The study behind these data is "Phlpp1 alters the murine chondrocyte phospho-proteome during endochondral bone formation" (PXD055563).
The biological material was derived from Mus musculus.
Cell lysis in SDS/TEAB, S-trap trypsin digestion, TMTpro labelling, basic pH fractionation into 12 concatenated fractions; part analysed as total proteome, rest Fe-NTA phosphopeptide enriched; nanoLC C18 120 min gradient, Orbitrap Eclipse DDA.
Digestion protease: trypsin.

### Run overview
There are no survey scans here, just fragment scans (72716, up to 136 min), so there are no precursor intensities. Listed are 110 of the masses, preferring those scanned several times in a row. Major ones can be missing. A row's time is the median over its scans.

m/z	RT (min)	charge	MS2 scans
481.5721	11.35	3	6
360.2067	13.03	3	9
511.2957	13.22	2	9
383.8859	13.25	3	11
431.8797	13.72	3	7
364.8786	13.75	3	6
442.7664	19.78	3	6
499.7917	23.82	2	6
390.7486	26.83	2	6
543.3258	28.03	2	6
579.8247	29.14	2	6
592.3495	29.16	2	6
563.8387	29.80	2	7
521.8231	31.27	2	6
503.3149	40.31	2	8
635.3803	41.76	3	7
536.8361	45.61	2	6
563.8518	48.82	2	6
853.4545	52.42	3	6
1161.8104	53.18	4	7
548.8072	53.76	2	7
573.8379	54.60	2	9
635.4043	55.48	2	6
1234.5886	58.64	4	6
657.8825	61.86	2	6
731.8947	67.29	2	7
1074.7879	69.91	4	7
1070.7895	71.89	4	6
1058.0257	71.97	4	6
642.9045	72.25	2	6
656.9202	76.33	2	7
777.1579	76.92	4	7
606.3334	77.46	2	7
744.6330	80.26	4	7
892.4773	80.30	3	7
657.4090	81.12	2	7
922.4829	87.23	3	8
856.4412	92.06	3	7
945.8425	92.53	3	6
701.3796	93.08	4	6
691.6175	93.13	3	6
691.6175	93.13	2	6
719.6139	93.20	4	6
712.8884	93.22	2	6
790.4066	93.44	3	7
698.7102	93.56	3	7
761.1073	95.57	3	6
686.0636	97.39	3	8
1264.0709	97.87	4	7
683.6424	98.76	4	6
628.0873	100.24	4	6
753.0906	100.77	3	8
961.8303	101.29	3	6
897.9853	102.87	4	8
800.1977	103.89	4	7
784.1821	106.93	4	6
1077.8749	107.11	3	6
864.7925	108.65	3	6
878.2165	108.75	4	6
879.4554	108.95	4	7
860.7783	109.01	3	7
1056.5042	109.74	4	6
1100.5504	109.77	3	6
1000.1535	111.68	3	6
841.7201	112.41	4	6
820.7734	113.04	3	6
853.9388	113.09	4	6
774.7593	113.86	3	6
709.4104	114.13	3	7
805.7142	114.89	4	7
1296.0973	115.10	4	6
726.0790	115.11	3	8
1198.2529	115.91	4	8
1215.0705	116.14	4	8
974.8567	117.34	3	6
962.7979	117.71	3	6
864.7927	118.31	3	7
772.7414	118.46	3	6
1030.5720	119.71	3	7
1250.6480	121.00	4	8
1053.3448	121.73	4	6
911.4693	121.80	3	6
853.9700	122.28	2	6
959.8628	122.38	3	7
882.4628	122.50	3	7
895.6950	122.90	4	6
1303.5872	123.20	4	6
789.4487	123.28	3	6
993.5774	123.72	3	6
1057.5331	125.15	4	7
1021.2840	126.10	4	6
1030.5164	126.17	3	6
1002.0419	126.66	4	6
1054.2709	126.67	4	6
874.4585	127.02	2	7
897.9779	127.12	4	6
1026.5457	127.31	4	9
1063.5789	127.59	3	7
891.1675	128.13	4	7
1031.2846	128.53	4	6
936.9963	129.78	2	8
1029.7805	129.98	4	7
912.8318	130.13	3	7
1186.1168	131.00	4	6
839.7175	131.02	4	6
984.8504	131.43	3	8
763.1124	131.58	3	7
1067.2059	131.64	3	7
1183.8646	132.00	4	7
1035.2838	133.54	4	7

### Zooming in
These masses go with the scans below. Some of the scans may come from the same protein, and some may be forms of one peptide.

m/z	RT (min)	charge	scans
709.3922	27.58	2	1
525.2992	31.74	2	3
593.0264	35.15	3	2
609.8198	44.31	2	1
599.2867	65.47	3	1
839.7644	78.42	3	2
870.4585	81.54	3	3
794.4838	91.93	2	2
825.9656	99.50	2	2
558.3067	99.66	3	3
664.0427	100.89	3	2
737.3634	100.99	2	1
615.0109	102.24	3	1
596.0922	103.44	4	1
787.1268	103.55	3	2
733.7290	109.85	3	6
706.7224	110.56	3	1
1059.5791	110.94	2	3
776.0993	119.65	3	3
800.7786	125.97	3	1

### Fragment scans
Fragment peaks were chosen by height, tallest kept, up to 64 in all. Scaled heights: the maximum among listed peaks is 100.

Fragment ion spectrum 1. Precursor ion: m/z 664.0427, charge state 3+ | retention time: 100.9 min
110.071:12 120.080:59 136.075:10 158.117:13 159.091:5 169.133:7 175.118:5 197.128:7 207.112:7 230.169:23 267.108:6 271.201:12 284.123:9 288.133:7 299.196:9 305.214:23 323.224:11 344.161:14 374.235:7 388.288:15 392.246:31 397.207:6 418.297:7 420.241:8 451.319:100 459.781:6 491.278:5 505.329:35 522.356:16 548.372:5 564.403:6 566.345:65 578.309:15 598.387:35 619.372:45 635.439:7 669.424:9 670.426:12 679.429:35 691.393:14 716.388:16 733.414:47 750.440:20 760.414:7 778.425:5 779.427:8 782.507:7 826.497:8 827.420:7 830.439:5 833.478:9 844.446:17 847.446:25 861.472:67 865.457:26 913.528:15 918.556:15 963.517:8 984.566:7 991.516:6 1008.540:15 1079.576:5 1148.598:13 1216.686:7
First choice: (tmtpro)-DASLSSPVM(ox)LAFK(tmtpro)
Confidence: 99%
Source protein: Translin-associated protein X (Tsnax, Q9QZE7)
Fragment assignments: 451.319 [y1]; 598.387 [y2]; 669.424 [y3]; 782.507 [y4]; 420.241 [b1]; 491.278 [b2]; 578.309 [b3]; 691.393 [b4]; 778.425 [b5]; 865.457 [b6]; 760.414 [b5-H2O]; 847.446 [b6-H2O]; 392.246 [a1]; 344.161 [int. PVM(ox)]; 120.080 [immonium F]; 305.214 [intact tag]

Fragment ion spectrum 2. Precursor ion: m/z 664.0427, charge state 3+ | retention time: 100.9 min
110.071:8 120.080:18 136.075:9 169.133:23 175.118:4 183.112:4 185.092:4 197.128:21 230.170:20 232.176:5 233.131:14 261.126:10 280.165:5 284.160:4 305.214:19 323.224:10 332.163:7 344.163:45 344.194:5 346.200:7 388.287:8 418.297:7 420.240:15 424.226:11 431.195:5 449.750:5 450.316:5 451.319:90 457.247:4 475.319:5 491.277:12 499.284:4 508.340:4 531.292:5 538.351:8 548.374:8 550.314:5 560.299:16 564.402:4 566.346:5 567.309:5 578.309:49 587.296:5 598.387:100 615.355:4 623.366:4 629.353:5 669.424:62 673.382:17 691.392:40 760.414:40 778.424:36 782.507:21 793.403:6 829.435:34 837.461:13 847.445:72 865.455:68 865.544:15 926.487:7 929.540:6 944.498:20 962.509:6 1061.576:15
The same precursor as scan 1 and at about the same time. Recurring here: that scan's b3, b4, b5, b6, y1, y2, y3 and y4.
First choice: (tmtpro)-DASLSSPVM(ox)LAFK(tmtpro)
Confidence: 99%
Source protein: Translin-associated protein X (Tsnax, Q9QZE7)
Fragment assignments: 451.319 [y1]; 598.387 [y2]; 669.424 [y3]; 782.507 [y4]; 929.540 [y5]; 420.240 [b1]; 491.277 [b2]; 578.309 [b3]; 691.392 [b4]; 778.424 [b5]; 865.455 [b6]; 962.509 [b7]; 1061.576 [b8]; 865.544 [y5-CH4SO]; 560.299 [b3-H2O]; 673.382 [b4-H2O]; 760.414 [b5-H2O]; 847.445 [b6-H2O]; 944.498 [b7-H2O]; 550.314 [a3]; 837.461 [a6]; 169.133 [int. PV-CO]; 185.092 [int. SP]; 197.128 [int. PV]; 233.131 [int. M(ox)L-CO]; 261.126 [int. M(ox)L]; 284.160 [int. SPV]; 332.163 [int. M(ox)LA]; 344.163 [int. PVM(ox)]; 431.195 [int. SPVM(ox)]; 457.247 [int. PVM(ox)L]; 120.080 [immonium F]; 305.214 [intact tag]

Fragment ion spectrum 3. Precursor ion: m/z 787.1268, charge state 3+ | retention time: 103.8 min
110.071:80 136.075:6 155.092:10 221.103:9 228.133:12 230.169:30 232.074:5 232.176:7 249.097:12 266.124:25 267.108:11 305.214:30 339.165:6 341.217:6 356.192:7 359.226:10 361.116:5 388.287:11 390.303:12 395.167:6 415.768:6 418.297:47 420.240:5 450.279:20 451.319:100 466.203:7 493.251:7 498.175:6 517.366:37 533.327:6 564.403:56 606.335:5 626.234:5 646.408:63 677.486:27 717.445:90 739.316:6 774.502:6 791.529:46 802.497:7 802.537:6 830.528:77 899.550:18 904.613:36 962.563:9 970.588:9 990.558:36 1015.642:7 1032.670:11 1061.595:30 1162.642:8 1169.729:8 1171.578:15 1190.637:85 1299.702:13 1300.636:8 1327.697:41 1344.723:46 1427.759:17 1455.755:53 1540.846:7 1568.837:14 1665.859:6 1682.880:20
First choice: (tmtpro)-LVEALC(cam)AEHQINLIK(tmtpro)
Confidence: 99%
Source protein: Small ribosomal subunit protein eS12 (Rps12, P63323)
Fragment assignments: 451.319 [y1]; 564.403 [y2]; 677.486 [y3]; 791.529 [y4]; 904.613 [y5]; 1032.670 [y6]; 1169.729 [y7]; 418.297 [b1]; 517.366 [b2]; 646.408 [b3]; 717.445 [b4]; 830.528 [b5]; 990.558 [b6]; 1061.595 [b7]; 1190.637 [b8]; 1327.697 [b9]; 1455.755 [b10]; 1568.837 [b11]; 1682.880 [b12]; 774.502 [y4-NH3]; 1015.642 [y6-NH3]; 1665.859 [b12-NH3]; 390.303 [a1]; 802.537 [a5]; 962.563 [a6]; 1162.642 [a8]; 1299.702 [a9]; 1427.759 [a10]; 1540.846 [a11]; 228.133 [int. IN]; 232.074 [int. C(cam)A]; 249.097 [int. EH-H2O]; 266.124 [int. HQ]; 267.108 [int. EH]; 341.217 [int. INL]; 356.192 [int. QIN]; 361.116 [int. C(cam)AE]; 395.167 [int. EHQ]; 466.203 [int. AEHQ]; 493.251 [int. HQIN]; 498.175 [int. C(cam)AEH]; 110.071 [immonium H]; 305.214 [intact tag]

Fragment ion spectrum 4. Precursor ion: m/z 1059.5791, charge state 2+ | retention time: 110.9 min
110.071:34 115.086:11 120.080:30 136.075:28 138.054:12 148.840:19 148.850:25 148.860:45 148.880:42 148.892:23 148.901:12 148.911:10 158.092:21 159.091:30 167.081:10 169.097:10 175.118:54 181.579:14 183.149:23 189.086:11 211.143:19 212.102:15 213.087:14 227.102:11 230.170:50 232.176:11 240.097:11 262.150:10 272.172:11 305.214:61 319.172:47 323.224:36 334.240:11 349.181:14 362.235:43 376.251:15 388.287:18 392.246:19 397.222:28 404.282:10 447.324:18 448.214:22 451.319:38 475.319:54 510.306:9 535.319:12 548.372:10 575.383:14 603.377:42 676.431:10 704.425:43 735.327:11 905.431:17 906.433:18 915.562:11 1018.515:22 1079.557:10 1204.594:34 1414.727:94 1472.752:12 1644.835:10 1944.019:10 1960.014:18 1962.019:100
First choice: (tmtpro)-GLQTPLWIGLASEEGSR
Confidence: 99%
Source protein: C-type mannose receptor 2 (Mrc2, Q64449)
Fragment assignments: 175.118 [y1]; 262.150 [y2]; 319.172 [y3]; 448.214 [y4]; 735.327 [y7]; 905.431 [y9]; 1018.515 [y10]; 1204.594 [y11]; 1414.727 [y13]; 362.235 [b1]; 475.319 [b2]; 603.377 [b3]; 704.425 [b4]; 158.092 [y1-NH3]; 334.240 [a1]; 447.324 [a2]; 575.383 [a3]; 676.431 [a4]; 397.222 [int. PLW]; 510.306 [int. PLWI]; 159.091 [immonium W]; 305.214 [intact tag]; 906.433 [y9 iso1]

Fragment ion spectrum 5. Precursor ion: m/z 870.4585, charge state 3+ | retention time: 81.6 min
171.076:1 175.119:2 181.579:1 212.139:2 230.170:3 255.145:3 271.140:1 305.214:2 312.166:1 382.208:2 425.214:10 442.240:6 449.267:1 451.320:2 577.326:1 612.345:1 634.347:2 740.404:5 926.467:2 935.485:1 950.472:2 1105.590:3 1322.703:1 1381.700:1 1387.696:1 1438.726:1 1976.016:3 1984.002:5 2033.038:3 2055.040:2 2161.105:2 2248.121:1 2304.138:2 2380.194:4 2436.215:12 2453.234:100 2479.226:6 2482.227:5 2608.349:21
First choice: no reliable match

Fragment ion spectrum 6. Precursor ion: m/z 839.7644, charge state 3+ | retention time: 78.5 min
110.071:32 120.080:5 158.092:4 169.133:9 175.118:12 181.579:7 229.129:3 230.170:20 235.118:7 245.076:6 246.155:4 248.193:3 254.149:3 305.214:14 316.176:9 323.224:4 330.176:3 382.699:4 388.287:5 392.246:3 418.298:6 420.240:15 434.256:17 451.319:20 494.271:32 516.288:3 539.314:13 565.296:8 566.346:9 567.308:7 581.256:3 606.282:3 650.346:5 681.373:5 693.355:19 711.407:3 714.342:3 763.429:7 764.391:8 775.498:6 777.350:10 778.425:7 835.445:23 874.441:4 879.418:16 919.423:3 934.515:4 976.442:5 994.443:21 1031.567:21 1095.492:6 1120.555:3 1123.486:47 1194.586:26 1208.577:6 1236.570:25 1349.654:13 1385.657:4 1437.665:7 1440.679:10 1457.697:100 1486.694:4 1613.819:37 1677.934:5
First choice: (tmtpro)-EMQADDELLHPVGPDDK(tmtpro)
Confidence: 99%
Source protein: Serine/threonine-protein kinase RIO2 (Riok2, Q9CQS5)
Fragment assignments: 451.319 [y1]; 566.346 [y2]; 681.373 [y3]; 778.425 [y4]; 835.445 [y5]; 934.515 [y6]; 1031.567 [y7]; 516.288 [y7++]; 434.256 [b1]; 565.296 [b2]; 693.355 [b3]; 764.391 [b4]; 879.418 [b5]; 994.443 [b6]; 1123.486 [b7]; 1236.570 [b8]; 1349.654 [b9]; 976.442 [b6-H2O]; 1095.492 [a7]; 1208.577 [a8]; 235.118 [int. HP]; 245.076 [int. DE]; 254.149 [int. PVG]; 581.256 [int. PVGPDD]; 110.071 [immonium H]; 305.214 [intact tag]

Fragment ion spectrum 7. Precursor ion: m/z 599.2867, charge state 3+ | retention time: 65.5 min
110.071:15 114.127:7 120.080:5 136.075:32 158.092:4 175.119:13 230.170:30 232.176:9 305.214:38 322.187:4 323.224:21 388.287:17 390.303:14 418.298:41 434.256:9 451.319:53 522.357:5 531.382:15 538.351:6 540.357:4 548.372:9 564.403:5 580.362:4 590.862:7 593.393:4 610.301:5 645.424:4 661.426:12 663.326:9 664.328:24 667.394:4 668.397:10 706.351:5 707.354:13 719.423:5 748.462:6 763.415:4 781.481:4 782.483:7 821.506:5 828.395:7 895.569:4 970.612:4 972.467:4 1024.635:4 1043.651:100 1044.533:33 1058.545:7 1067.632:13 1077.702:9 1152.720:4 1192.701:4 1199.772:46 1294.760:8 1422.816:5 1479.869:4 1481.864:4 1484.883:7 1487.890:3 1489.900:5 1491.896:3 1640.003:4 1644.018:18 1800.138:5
First choice: (tmtpro)-ENDYYTPTGEFR
Confidence: 90%
Source protein: Dolichyl-diphosphooligosaccharide--protein glycosyltransferase subunit STT3A (Stt3a, P46978)
Fragment assignments: 175.119 [y1]; 322.187 [y2]; 706.351 [y6]; 434.256 [b1]; 663.326 [b3]; 158.092 [y1-NH3]; 120.080 [immonium F]; 136.075 [immonium Y]; 305.214 [intact tag]

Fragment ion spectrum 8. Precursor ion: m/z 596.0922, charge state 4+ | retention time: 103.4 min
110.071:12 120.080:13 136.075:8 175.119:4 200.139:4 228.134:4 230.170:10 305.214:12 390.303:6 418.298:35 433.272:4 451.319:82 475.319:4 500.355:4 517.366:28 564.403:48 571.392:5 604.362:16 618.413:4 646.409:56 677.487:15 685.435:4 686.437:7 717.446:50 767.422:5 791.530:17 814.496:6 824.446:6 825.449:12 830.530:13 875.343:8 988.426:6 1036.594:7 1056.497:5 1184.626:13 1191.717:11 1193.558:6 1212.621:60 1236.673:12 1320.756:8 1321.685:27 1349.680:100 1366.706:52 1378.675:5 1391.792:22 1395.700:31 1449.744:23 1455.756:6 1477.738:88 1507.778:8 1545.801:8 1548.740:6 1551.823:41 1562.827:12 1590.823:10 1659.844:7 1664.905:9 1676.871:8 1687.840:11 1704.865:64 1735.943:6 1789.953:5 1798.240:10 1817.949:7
Compared with scan 3, this peptide measures about 21.98 Da heavier. Recurring here: that scan's b2, b3, b4, b5, y1, y2, y3 and y4. Moved by the same mass: scan 3's b8 to 1212.621, b9 to 1349.680, b10 to 1477.738, b11 to 1590.823, b12 to 1704.865.
First choice: (tmtpro)-LVEALC(cam)AEHQINLIK(tmtpro) + a sodium ion in place of a proton (+21.982 Da) (site open)
Confidence: 90%
Source protein: Small ribosomal subunit protein eS12 (Rps12, P63323)
Fragment assignments: 451.319 [y1]; 564.403 [y2]; 677.487 [y3]; 791.530 [y4]; 1320.756 [y8]; 1391.792 [y9]; 1551.823 [y10]; 1664.905 [y11]; 1735.943 [y12]; 418.298 [b1]; 517.366 [b2]; 646.409 [b3]; 717.446 [b4]; 830.530 [b5]; 1212.621 [b8]; 1349.680 [b9]; 1477.738 [b10]; 1590.823 [b11]; 1704.865 [b12]; 1817.949 [b13]; 824.446 [y11-NH3++]; 1687.840 [b12-NH3]; 390.303 [a1]; 618.413 [a3]; 1184.626 [a8]; 1321.685 [a9]; 1449.744 [a10]; 1562.827 [a11]; 1676.871 [a12]; 1789.953 [a13]; 200.139 [int. IN-CO]; 228.134 [int. IN]; 110.071 [immonium H]; 305.214 [intact tag]

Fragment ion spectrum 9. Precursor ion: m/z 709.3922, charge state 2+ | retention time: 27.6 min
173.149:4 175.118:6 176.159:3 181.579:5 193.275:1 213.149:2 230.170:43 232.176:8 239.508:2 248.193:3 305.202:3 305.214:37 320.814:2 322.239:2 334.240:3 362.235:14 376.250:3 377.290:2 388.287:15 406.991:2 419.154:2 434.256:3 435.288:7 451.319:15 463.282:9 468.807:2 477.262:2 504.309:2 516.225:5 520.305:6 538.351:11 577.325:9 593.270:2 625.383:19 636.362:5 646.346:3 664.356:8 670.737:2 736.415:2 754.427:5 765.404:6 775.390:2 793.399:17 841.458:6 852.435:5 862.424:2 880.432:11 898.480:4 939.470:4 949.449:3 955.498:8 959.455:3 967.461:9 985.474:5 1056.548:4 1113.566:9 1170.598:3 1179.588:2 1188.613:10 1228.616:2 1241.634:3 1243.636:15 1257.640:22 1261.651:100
First choice: (tmtpro)-GTGGSESSK(tmtpro)
Confidence: 99%
Source protein: SUN domain-containing protein 2 (Sun2, Q8BJS4)
Fragment assignments: 451.319 [y1]; 538.351 [y2]; 625.383 [y3]; 754.427 [y4]; 841.458 [y5]; 898.480 [y6]; 955.498 [y7]; 1056.548 [y8]; 362.235 [b1]; 463.282 [b2]; 520.305 [b3]; 577.325 [b4]; 664.356 [b5]; 793.399 [b6]; 880.432 [b7]; 967.461 [b8]; 736.415 [y4-H2O]; 646.346 [b5-H2O]; 775.390 [b6-H2O]; 862.424 [b7-H2O]; 949.449 [b8-H2O]; 334.240 [a1]; 435.288 [a2]; 636.362 [a5]; 765.404 [a6]; 852.435 [a7]; 939.470 [a8]; 305.214 [intact tag]

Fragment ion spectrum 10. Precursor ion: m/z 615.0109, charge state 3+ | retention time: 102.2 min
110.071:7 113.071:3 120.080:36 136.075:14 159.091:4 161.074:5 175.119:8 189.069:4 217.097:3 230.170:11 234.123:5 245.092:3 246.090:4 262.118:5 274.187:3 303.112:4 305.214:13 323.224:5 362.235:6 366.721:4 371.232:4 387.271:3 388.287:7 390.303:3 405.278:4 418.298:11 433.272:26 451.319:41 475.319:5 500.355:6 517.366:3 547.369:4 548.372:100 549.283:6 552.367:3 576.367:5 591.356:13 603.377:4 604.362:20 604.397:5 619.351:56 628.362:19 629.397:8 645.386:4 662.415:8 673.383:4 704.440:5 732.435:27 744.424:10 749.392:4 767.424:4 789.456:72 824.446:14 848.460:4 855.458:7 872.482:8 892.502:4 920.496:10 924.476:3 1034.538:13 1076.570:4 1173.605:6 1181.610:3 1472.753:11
First choice: (tmtpro)-GAWLGMNFNPK(tmtpro)
Confidence: 99%
Source protein: C-type mannose receptor 2 (Mrc2, Q64449)
Fragment assignments: 451.319 [y1]; 548.372 [y2]; 662.415 [y3]; 362.235 [b1]; 433.272 [b2]; 619.351 [b3]; 732.435 [b4]; 789.456 [b5]; 920.496 [b6]; 1034.538 [b7]; 1181.610 [b8]; 645.386 [y3-NH3]; 405.278 [a2]; 591.356 [a3]; 704.440 [a4]; 892.502 [a6]; 161.074 [int. GM-CO]; 189.069 [int. GM]; 234.123 [int. NF-CO]; 246.090 [int. MN]; 262.118 [int. NF]; 303.112 [int. GMN]; 120.080 [immonium F]; 159.091 [immonium W]; 305.214 [intact tag]

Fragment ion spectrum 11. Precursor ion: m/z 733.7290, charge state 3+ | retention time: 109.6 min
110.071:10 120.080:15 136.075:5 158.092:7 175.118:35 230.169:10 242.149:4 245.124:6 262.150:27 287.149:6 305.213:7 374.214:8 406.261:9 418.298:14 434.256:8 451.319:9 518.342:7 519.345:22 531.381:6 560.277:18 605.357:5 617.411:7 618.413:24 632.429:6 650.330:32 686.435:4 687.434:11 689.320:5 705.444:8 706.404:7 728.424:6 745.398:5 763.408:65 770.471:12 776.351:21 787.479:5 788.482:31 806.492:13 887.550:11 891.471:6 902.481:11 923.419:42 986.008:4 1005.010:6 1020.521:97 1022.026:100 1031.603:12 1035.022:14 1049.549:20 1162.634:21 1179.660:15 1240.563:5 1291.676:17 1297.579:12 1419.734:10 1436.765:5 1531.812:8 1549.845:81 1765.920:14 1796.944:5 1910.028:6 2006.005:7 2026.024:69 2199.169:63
First choice: (tmtpro)-ETDLQELFRPFGSISR
Confidence: 99%
Source protein: Eukaryotic translation initiation factor 3 subunit G (Eif3g, Q9Z1D1)
Fragment assignments: 175.118 [y1]; 262.150 [y2]; 1179.660 [y10]; 1549.845 [y13]; 1765.920 [y15]; 434.256 [b1]; 650.330 [b3]; 763.408 [b4]; 891.471 [b5]; 1020.521 [b6]; 1436.765 [b9]; 158.092 [y1-NH3]; 245.124 [y2-NH3]; 902.481 [y8-NH3]; 1049.549 [y9-NH3]; 1162.634 [y10-NH3]; 1291.676 [y11-NH3]; 745.398 [b4-H2O]; 1419.734 [b9-NH3]; 406.261 [a1]; 2199.169 [precursor]; 242.149 [int. LQ]; 120.080 [immonium F]; 305.213 [intact tag]
Probable co-eluting peptide: (tmtpro)-TLVSTVGSMVFSEGEAQR, 3+, precursor 734.72. Ions: 374.214 [y3]; 519.345 [b2]; 560.277 [y5]; 618.413 [b3]; 689.320 [y6]; 705.444 [b4]; 776.351 [y7]; 806.492 [b5]; 923.419 [y8]; 1240.563 [y11]; 1297.579 [y12]

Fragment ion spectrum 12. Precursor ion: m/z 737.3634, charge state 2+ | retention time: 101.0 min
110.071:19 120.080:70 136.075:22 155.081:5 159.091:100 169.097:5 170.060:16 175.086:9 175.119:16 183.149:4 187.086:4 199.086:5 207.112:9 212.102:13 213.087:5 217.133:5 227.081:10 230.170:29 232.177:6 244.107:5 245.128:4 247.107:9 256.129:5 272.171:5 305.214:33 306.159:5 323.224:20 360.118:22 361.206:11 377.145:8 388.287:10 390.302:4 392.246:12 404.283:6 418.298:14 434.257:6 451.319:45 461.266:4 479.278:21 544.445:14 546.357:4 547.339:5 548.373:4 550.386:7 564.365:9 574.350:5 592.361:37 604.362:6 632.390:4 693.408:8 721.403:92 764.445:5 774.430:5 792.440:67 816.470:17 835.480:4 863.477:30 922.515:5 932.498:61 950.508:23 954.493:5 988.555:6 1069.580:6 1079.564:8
First choice: (tmtpro)-SSLEAASFWGD
Confidence: 99%
Source protein: Serine/threonine-protein kinase RIO2 (Riok2, Q9CQS5)
Fragment assignments: 377.145 [y3]; 392.246 [b1]; 479.278 [b2]; 592.361 [b3]; 721.403 [b4]; 792.440 [b5]; 863.477 [b6]; 950.508 [b7]; 461.266 [b2-H2O]; 574.350 [b3-H2O]; 774.430 [b5-H2O]; 932.498 [b7-H2O]; 1079.564 [b8-H2O]; 564.365 [a3]; 693.408 [a4]; 764.445 [a5]; 835.480 [a6]; 922.515 [a7]; 244.107 [int. WG]; 120.080 [immonium F]; 159.091 [immonium W]; 305.214 [intact tag]

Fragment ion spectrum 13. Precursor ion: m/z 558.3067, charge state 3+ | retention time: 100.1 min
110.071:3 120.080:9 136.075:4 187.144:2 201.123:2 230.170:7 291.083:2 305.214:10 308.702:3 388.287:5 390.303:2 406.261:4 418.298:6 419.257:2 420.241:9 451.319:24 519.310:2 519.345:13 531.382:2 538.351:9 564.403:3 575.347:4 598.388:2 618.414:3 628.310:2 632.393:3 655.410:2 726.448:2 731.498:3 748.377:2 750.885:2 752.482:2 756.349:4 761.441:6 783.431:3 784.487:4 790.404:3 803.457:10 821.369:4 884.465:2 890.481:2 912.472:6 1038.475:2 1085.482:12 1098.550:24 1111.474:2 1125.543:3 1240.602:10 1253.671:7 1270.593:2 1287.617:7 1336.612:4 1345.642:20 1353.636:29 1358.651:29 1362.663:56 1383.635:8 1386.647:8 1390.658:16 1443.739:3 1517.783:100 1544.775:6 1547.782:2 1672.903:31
First choice: no confident match

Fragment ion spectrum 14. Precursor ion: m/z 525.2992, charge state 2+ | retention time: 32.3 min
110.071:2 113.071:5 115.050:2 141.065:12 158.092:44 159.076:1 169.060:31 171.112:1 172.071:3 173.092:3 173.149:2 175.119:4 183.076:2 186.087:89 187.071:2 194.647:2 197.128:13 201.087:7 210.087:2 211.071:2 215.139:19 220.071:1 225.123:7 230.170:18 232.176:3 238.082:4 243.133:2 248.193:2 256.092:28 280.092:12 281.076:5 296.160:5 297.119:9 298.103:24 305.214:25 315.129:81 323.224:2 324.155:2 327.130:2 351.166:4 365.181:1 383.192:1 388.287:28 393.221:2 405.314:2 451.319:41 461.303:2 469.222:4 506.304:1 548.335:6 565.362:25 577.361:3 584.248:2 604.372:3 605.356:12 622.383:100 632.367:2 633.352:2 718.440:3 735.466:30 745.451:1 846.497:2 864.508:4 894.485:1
First choice: NAEIGNK(tmtpro)
Confidence: 99%
Source protein: Dolichyl-diphosphooligosaccharide--protein glycosyltransferase subunit STT3A (Stt3a, P46978) (or a close relative)
Fragment assignments: 451.319 [y1]; 565.362 [y2]; 622.383 [y3]; 735.466 [y4]; 864.508 [y5]; 186.087 [b2]; 315.129 [b3]; 548.335 [y2-NH3]; 604.372 [y3-H2O]; 605.356 [y3-NH3]; 718.440 [y4-NH3]; 846.497 [y5-H2O]; 169.060 [b2-NH3]; 297.119 [b3-H2O]; 298.103 [b3-NH3]; 158.092 [a2]; 171.112 [int. IG]; 172.071 [int. GN]; 173.092 [int. AE-CO]; 183.076 [int. AE-H2O]; 201.087 [int. AE]; 215.139 [int. EI-CO]; 225.123 [int. EI-H2O]; 243.133 [int. EI]; 305.214 [intact tag]

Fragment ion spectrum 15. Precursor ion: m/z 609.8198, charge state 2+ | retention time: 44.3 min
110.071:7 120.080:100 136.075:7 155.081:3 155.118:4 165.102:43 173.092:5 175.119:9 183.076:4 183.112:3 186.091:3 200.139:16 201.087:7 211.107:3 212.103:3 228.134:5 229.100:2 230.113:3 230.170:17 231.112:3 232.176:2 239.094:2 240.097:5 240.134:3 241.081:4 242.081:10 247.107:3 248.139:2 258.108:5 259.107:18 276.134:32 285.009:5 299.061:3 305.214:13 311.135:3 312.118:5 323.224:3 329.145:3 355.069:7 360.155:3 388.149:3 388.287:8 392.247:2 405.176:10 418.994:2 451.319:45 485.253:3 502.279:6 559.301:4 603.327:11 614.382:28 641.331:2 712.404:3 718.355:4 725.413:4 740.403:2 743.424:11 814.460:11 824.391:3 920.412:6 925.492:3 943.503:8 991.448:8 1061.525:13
First choice: FQEAEYK(tmtpro)
Confidence: 98%
Source protein: C-type mannose receptor 2 (Mrc2, Q64449)
Fragment assignments: 451.319 [y1]; 614.382 [y2]; 743.424 [y3]; 814.460 [y4]; 943.503 [y5]; 276.134 [b2]; 405.176 [b3]; 725.413 [y3-H2O]; 925.492 [y5-H2O]; 259.107 [b2-NH3]; 388.149 [b3-NH3]; 248.139 [a2]; 173.092 [int. EA-CO]; 183.076 [int. EA-H2O]; 201.087 [int. EA]; 230.113 [int. QE-CO]; 240.097 [int. QE-H2O]; 258.108 [int. QE]; 311.135 [int. QEA-H2O]; 329.145 [int. QEA]; 120.080 [immonium F]; 136.075 [immonium Y]; 305.214 [intact tag]

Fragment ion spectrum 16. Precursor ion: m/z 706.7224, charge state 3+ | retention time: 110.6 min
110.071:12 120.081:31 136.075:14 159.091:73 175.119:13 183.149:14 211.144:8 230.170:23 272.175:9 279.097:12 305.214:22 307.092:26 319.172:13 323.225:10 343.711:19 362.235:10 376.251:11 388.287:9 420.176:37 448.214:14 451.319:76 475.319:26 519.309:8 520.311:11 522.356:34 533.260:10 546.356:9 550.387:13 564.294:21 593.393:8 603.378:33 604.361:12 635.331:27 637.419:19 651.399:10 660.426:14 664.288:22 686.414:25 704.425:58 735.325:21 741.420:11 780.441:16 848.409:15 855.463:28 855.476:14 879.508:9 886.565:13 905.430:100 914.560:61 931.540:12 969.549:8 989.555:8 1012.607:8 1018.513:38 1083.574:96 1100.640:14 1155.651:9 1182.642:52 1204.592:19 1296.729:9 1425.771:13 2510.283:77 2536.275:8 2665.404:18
Same neutral mass as scan 4, in a different charge state and at about the same time. Recurring here: scan 4's b4, y1, y3, y4, y7, y9, y10 and y11.
First choice: (tmtpro)-GLQTPLWIGLASEEGSR
Confidence: 99%
Source protein: C-type mannose receptor 2 (Mrc2, Q64449)
Fragment assignments: 175.119 [y1]; 319.172 [y3]; 448.214 [y4]; 664.288 [y6]; 735.325 [y7]; 848.409 [y8]; 905.430 [y9]; 1018.513 [y10]; 1204.592 [y11]; 362.235 [b1]; 475.319 [b2]; 603.378 [b3]; 704.425 [b4]; 914.560 [b6]; 1100.640 [b7]; 686.414 [b4-H2O]; 886.565 [a6]; 159.091 [immonium W]; 305.214 [intact tag]

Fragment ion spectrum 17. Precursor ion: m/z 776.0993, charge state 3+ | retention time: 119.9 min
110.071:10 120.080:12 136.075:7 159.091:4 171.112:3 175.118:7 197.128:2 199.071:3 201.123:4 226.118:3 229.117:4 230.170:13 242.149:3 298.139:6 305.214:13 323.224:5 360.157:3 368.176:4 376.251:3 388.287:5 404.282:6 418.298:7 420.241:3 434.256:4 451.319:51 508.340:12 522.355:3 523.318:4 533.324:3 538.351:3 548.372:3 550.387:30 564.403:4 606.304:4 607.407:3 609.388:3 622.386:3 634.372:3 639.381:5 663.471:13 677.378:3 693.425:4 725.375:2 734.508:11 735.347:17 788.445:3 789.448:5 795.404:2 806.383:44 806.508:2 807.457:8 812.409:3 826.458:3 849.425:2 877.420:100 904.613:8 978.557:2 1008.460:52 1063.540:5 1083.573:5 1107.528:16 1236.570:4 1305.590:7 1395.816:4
First choice: (tmtpro)-GEDEAAMVESVGLALVK(tmtpro)
Confidence: 99%
Source protein: Bifunctional UDP-N-acetylglucosamine 2-epimerase/N-acetylmannosamine kinase (Gne, Q91WG8)
Fragment assignments: 451.319 [y1]; 550.387 [y2]; 663.471 [y3]; 734.508 [y4]; 904.613 [y6]; 606.304 [b3]; 735.347 [b4]; 806.383 [b5]; 877.420 [b6]; 1008.460 [b7]; 1107.528 [b8]; 1236.570 [b9]; 1305.590 [b10-H2O]; 849.425 [a6]; 171.112 [int. GL]; 201.123 [int. VE-CO]; 229.117 [int. VE]; 242.149 [int. GLA]; 360.157 [int. MVE]; 305.214 [intact tag]

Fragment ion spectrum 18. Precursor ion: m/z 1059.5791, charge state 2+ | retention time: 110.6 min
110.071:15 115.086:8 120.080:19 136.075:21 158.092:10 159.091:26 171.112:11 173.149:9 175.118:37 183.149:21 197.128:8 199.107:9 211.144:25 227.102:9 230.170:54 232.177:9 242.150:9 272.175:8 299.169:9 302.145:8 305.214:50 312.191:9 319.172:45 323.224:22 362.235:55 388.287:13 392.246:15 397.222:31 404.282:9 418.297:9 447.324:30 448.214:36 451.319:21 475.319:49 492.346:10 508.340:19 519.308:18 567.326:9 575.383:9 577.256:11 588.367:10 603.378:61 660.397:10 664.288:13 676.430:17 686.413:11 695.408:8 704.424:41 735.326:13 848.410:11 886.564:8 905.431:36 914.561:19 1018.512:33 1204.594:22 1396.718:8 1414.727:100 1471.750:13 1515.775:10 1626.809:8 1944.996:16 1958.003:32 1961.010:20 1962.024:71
Same precursor as scan 4 and at about the same time. The peaks in common include that scan's y1, y3, y4, y7, y9, y10, y11 and y13.
First choice: (tmtpro)-GLQTPLWIGLASEEGSR
Confidence: 99%
Source protein: C-type mannose receptor 2 (Mrc2, Q64449)
Fragment assignments: 175.118 [y1]; 319.172 [y3]; 448.214 [y4]; 577.256 [y5]; 664.288 [y6]; 735.326 [y7]; 848.410 [y8]; 905.431 [y9]; 1018.512 [y10]; 1204.594 [y11]; 1414.727 [y13]; 1515.775 [y14]; 362.235 [b1]; 475.319 [b2]; 603.378 [b3]; 704.424 [b4]; 914.561 [b6]; 158.092 [y1-NH3]; 302.145 [y3-NH3]; 1396.718 [y13-H2O]; 1626.809 [y15-NH3]; 686.413 [b4-H2O]; 447.324 [a2]; 575.383 [a3]; 676.430 [a4]; 886.564 [a6]; 171.112 [int. IG]; 183.149 [int. PL-CO]; 199.107 [int. TP]; 211.144 [int. PL]; 242.150 [int. LQ]; 312.191 [int. TPL]; 397.222 [int. PLW]; 567.326 [int. PLWIG]; 159.091 [immonium W]; 305.214 [intact tag]

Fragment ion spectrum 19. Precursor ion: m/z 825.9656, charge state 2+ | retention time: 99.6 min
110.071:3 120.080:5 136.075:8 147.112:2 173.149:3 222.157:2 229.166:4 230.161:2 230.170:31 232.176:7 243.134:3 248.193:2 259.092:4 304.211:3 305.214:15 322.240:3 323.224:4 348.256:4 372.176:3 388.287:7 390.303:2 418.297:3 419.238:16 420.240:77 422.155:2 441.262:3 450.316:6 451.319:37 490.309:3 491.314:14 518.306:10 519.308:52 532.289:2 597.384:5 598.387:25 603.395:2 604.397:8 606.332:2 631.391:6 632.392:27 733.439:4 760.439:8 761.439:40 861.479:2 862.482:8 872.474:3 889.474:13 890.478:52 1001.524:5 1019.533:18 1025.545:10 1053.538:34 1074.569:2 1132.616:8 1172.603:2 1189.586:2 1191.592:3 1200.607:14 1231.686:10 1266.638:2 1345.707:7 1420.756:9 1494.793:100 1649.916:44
First choice: (tmtpro)-DVIEEYFK(tmtpro)
Confidence: 99%
Source protein: Small ribosomal subunit protein eS12 (Rps12, P63323)
Fragment assignments: 451.319 [y1]; 598.387 [y2]; 1019.533 [y5]; 1132.616 [y6]; 1231.686 [y7]; 420.240 [b1]; 519.308 [b2]; 632.392 [b3]; 761.439 [b4]; 890.478 [b5]; 1053.538 [b6]; 1200.607 [b7]; 1001.524 [y5-H2O]; 872.474 [b5-H2O]; 491.314 [a2]; 604.397 [a3]; 733.439 [a4]; 862.482 [a5]; 1025.545 [a6]; 243.134 [int. IE]; 259.092 [int. EE]; 372.176 [int. IEE]; 422.155 [int. EEY]; 120.080 [immonium F]; 136.075 [immonium Y]; 305.214 [intact tag]

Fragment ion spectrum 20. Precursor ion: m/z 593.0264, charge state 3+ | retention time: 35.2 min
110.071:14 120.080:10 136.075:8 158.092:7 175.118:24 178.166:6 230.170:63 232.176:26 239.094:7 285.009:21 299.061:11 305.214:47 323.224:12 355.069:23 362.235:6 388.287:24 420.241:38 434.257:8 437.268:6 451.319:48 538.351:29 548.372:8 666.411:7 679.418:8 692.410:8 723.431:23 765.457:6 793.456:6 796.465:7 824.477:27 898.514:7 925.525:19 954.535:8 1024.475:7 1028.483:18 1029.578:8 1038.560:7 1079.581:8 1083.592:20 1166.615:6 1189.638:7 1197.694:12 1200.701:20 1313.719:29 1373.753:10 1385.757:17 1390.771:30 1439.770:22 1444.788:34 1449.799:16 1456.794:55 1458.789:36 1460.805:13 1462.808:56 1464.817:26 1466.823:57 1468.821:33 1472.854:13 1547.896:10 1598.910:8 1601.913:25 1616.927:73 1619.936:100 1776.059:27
First choice: (tmtpro)-DK(tmtpro)TTGQSK(tmtpro)
Confidence: 90%
Source protein: Eukaryotic translation initiation factor 3 subunit G (Eif3g, Q9Z1D1)
Fragment assignments: 451.319 [y1]; 538.351 [y2]; 666.411 [y3]; 723.431 [y4]; 824.477 [y5]; 925.525 [y6]; 679.418 [y7++]; 420.241 [b1]; 305.214 [intact tag]

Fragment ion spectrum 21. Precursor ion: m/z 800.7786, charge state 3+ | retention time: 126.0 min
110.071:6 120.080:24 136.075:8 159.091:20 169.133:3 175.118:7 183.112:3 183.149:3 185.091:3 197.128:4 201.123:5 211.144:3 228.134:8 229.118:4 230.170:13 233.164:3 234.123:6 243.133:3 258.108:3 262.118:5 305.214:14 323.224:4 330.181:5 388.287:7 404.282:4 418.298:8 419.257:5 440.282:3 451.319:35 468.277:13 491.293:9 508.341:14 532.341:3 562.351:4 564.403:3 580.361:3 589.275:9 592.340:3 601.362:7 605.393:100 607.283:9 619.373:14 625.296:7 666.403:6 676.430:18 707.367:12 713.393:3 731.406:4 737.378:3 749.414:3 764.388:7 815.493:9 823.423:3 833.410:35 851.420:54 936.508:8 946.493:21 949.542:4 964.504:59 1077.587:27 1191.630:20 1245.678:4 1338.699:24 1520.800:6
First choice: (tmtpro)-WTDGSIINFISWAPGK(tmtpro)
Confidence: 99%
Source protein: C-type mannose receptor 2 (Mrc2, Q64449)
Fragment assignments: 451.319 [y1]; 508.341 [y2]; 605.393 [y3]; 676.430 [y4]; 949.542 [y6]; 491.293 [b1]; 592.340 [b2]; 707.367 [b3]; 764.388 [b4]; 851.420 [b5]; 964.504 [b6]; 1077.587 [b7]; 1191.630 [b8]; 1338.699 [b9]; 833.410 [b5-H2O]; 946.493 [b6-H2O]; 1520.800 [b11-H2O]; 823.423 [a5]; 936.508 [a6]; 183.112 [int. SI-H2O]; 201.123 [int. SI]; 228.134 [int. IN]; 234.123 [int. NF-CO]; 262.118 [int. NF]; 120.080 [immonium F]; 159.091 [immonium W]; 305.214 [intact tag]

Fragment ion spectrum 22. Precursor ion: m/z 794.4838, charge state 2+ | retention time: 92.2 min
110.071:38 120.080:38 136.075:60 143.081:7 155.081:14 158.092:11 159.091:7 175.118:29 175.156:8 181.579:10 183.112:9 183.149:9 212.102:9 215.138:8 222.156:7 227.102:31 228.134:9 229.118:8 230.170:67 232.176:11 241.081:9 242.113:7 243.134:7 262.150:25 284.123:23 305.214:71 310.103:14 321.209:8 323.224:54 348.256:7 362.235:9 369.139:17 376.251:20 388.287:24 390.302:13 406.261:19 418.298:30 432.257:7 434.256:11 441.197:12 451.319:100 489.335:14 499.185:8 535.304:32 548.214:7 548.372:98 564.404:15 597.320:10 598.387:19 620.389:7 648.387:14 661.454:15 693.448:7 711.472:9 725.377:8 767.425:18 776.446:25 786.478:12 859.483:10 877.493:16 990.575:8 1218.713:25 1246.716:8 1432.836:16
First choice: (tmtpro)-TEIQTIFK(tmtpro)
Confidence: 99%
Source protein: ADP-ribosylation factor GTPase-activating protein 2 (Arfgap2, Q99K28)
Fragment assignments: 451.319 [y1]; 598.387 [y2]; 711.472 [y3]; 406.261 [b1]; 535.304 [b2]; 648.387 [b3]; 776.446 [b4]; 877.493 [b5]; 990.575 [b6]; 859.483 [b5-H2O]; 620.389 [a3]; 120.080 [immonium F]; 305.214 [intact tag]

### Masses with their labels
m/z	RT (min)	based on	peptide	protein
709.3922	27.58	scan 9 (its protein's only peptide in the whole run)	(tmtpro)-GTGGSESSK(tmtpro)	Sun2 (rests on one peptide)
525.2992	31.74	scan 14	NAEIGNK(tmtpro)	Stt3a (or a close relative)
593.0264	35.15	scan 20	(tmtpro)-DK(tmtpro)TTGQSK(tmtpro)	Eif3g
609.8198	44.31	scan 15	FQEAEYK(tmtpro)	Mrc2
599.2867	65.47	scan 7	(tmtpro)-ENDYYTPTGEFR	Stt3a
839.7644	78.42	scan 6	(tmtpro)-EMQADDELLHPVGPDDK(tmtpro)	Riok2
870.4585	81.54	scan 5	no label	-
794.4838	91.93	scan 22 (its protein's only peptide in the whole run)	(tmtpro)-TEIQTIFK(tmtpro)	Arfgap2 (rests on one peptide)
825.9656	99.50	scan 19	(tmtpro)-DVIEEYFK(tmtpro)	Rps12
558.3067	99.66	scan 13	no label	-
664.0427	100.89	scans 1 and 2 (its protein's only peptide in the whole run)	(tmtpro)-DASLSSPVM(ox)LAFK(tmtpro)	Tsnax (rests on one peptide)
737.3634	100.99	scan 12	(tmtpro)-SSLEAASFWGD	Riok2
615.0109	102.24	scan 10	(tmtpro)-GAWLGMNFNPK(tmtpro)	Mrc2
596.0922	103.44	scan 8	(tmtpro)-LVEALC(cam)AEHQINLIK(tmtpro) and a sodium ion in place of a proton (+21.982 Da), position not fixed by the fragments	Rps12
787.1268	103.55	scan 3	(tmtpro)-LVEALC(cam)AEHQINLIK(tmtpro)	Rps12
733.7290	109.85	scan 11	(tmtpro)-ETDLQELFRPFGSISR	Eif3g
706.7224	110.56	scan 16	(tmtpro)-GLQTPLWIGLASEEGSR	Mrc2
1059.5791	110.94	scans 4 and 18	(tmtpro)-GLQTPLWIGLASEEGSR	Mrc2
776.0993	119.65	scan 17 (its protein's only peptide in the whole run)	(tmtpro)-GEDEAAMVESVGLALVK(tmtpro)	Gne (rests on one peptide)
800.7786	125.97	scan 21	(tmtpro)-WTDGSIINFISWAPGK(tmtpro)	Mrc2

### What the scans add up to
- Scans 3, 8 and 19: 2 peptides of Small ribosomal subunit protein eS12 (Rps12, P63323). These scans cover residues 64-78 and 122-129 of its 132 residues.
- Scans 4, 10, 15, 16, 18 and 21: 4 peptides of C-type mannose receptor 2 (Mrc2, Q64449). These scans cover residues 831-837, 901-916, 1177-1193 and 1325-1335 of its 1479 residues.
- Scans 6 and 12: 2 peptides of Serine/threonine-protein kinase RIO2 (Riok2, Q9CQS5). These scans cover residues 308-324 and 537-547 of its 547 residues.
- Scans 7 and 14: 2 peptides of Dolichyl-diphosphooligosaccharide--protein glycosyltransferase subunit STT3A (Stt3a, P46978). These scans cover residues 614-625 and 665-671 of its 705 residues. 1 of the peptides could also come from a close relative.
- Scans 11 and 20: 2 peptides of Eukaryotic translation initiation factor 3 subunit G (Eif3g, Q9Z1D1). These scans cover residues 252-267 and 273-280 of its 320 residues.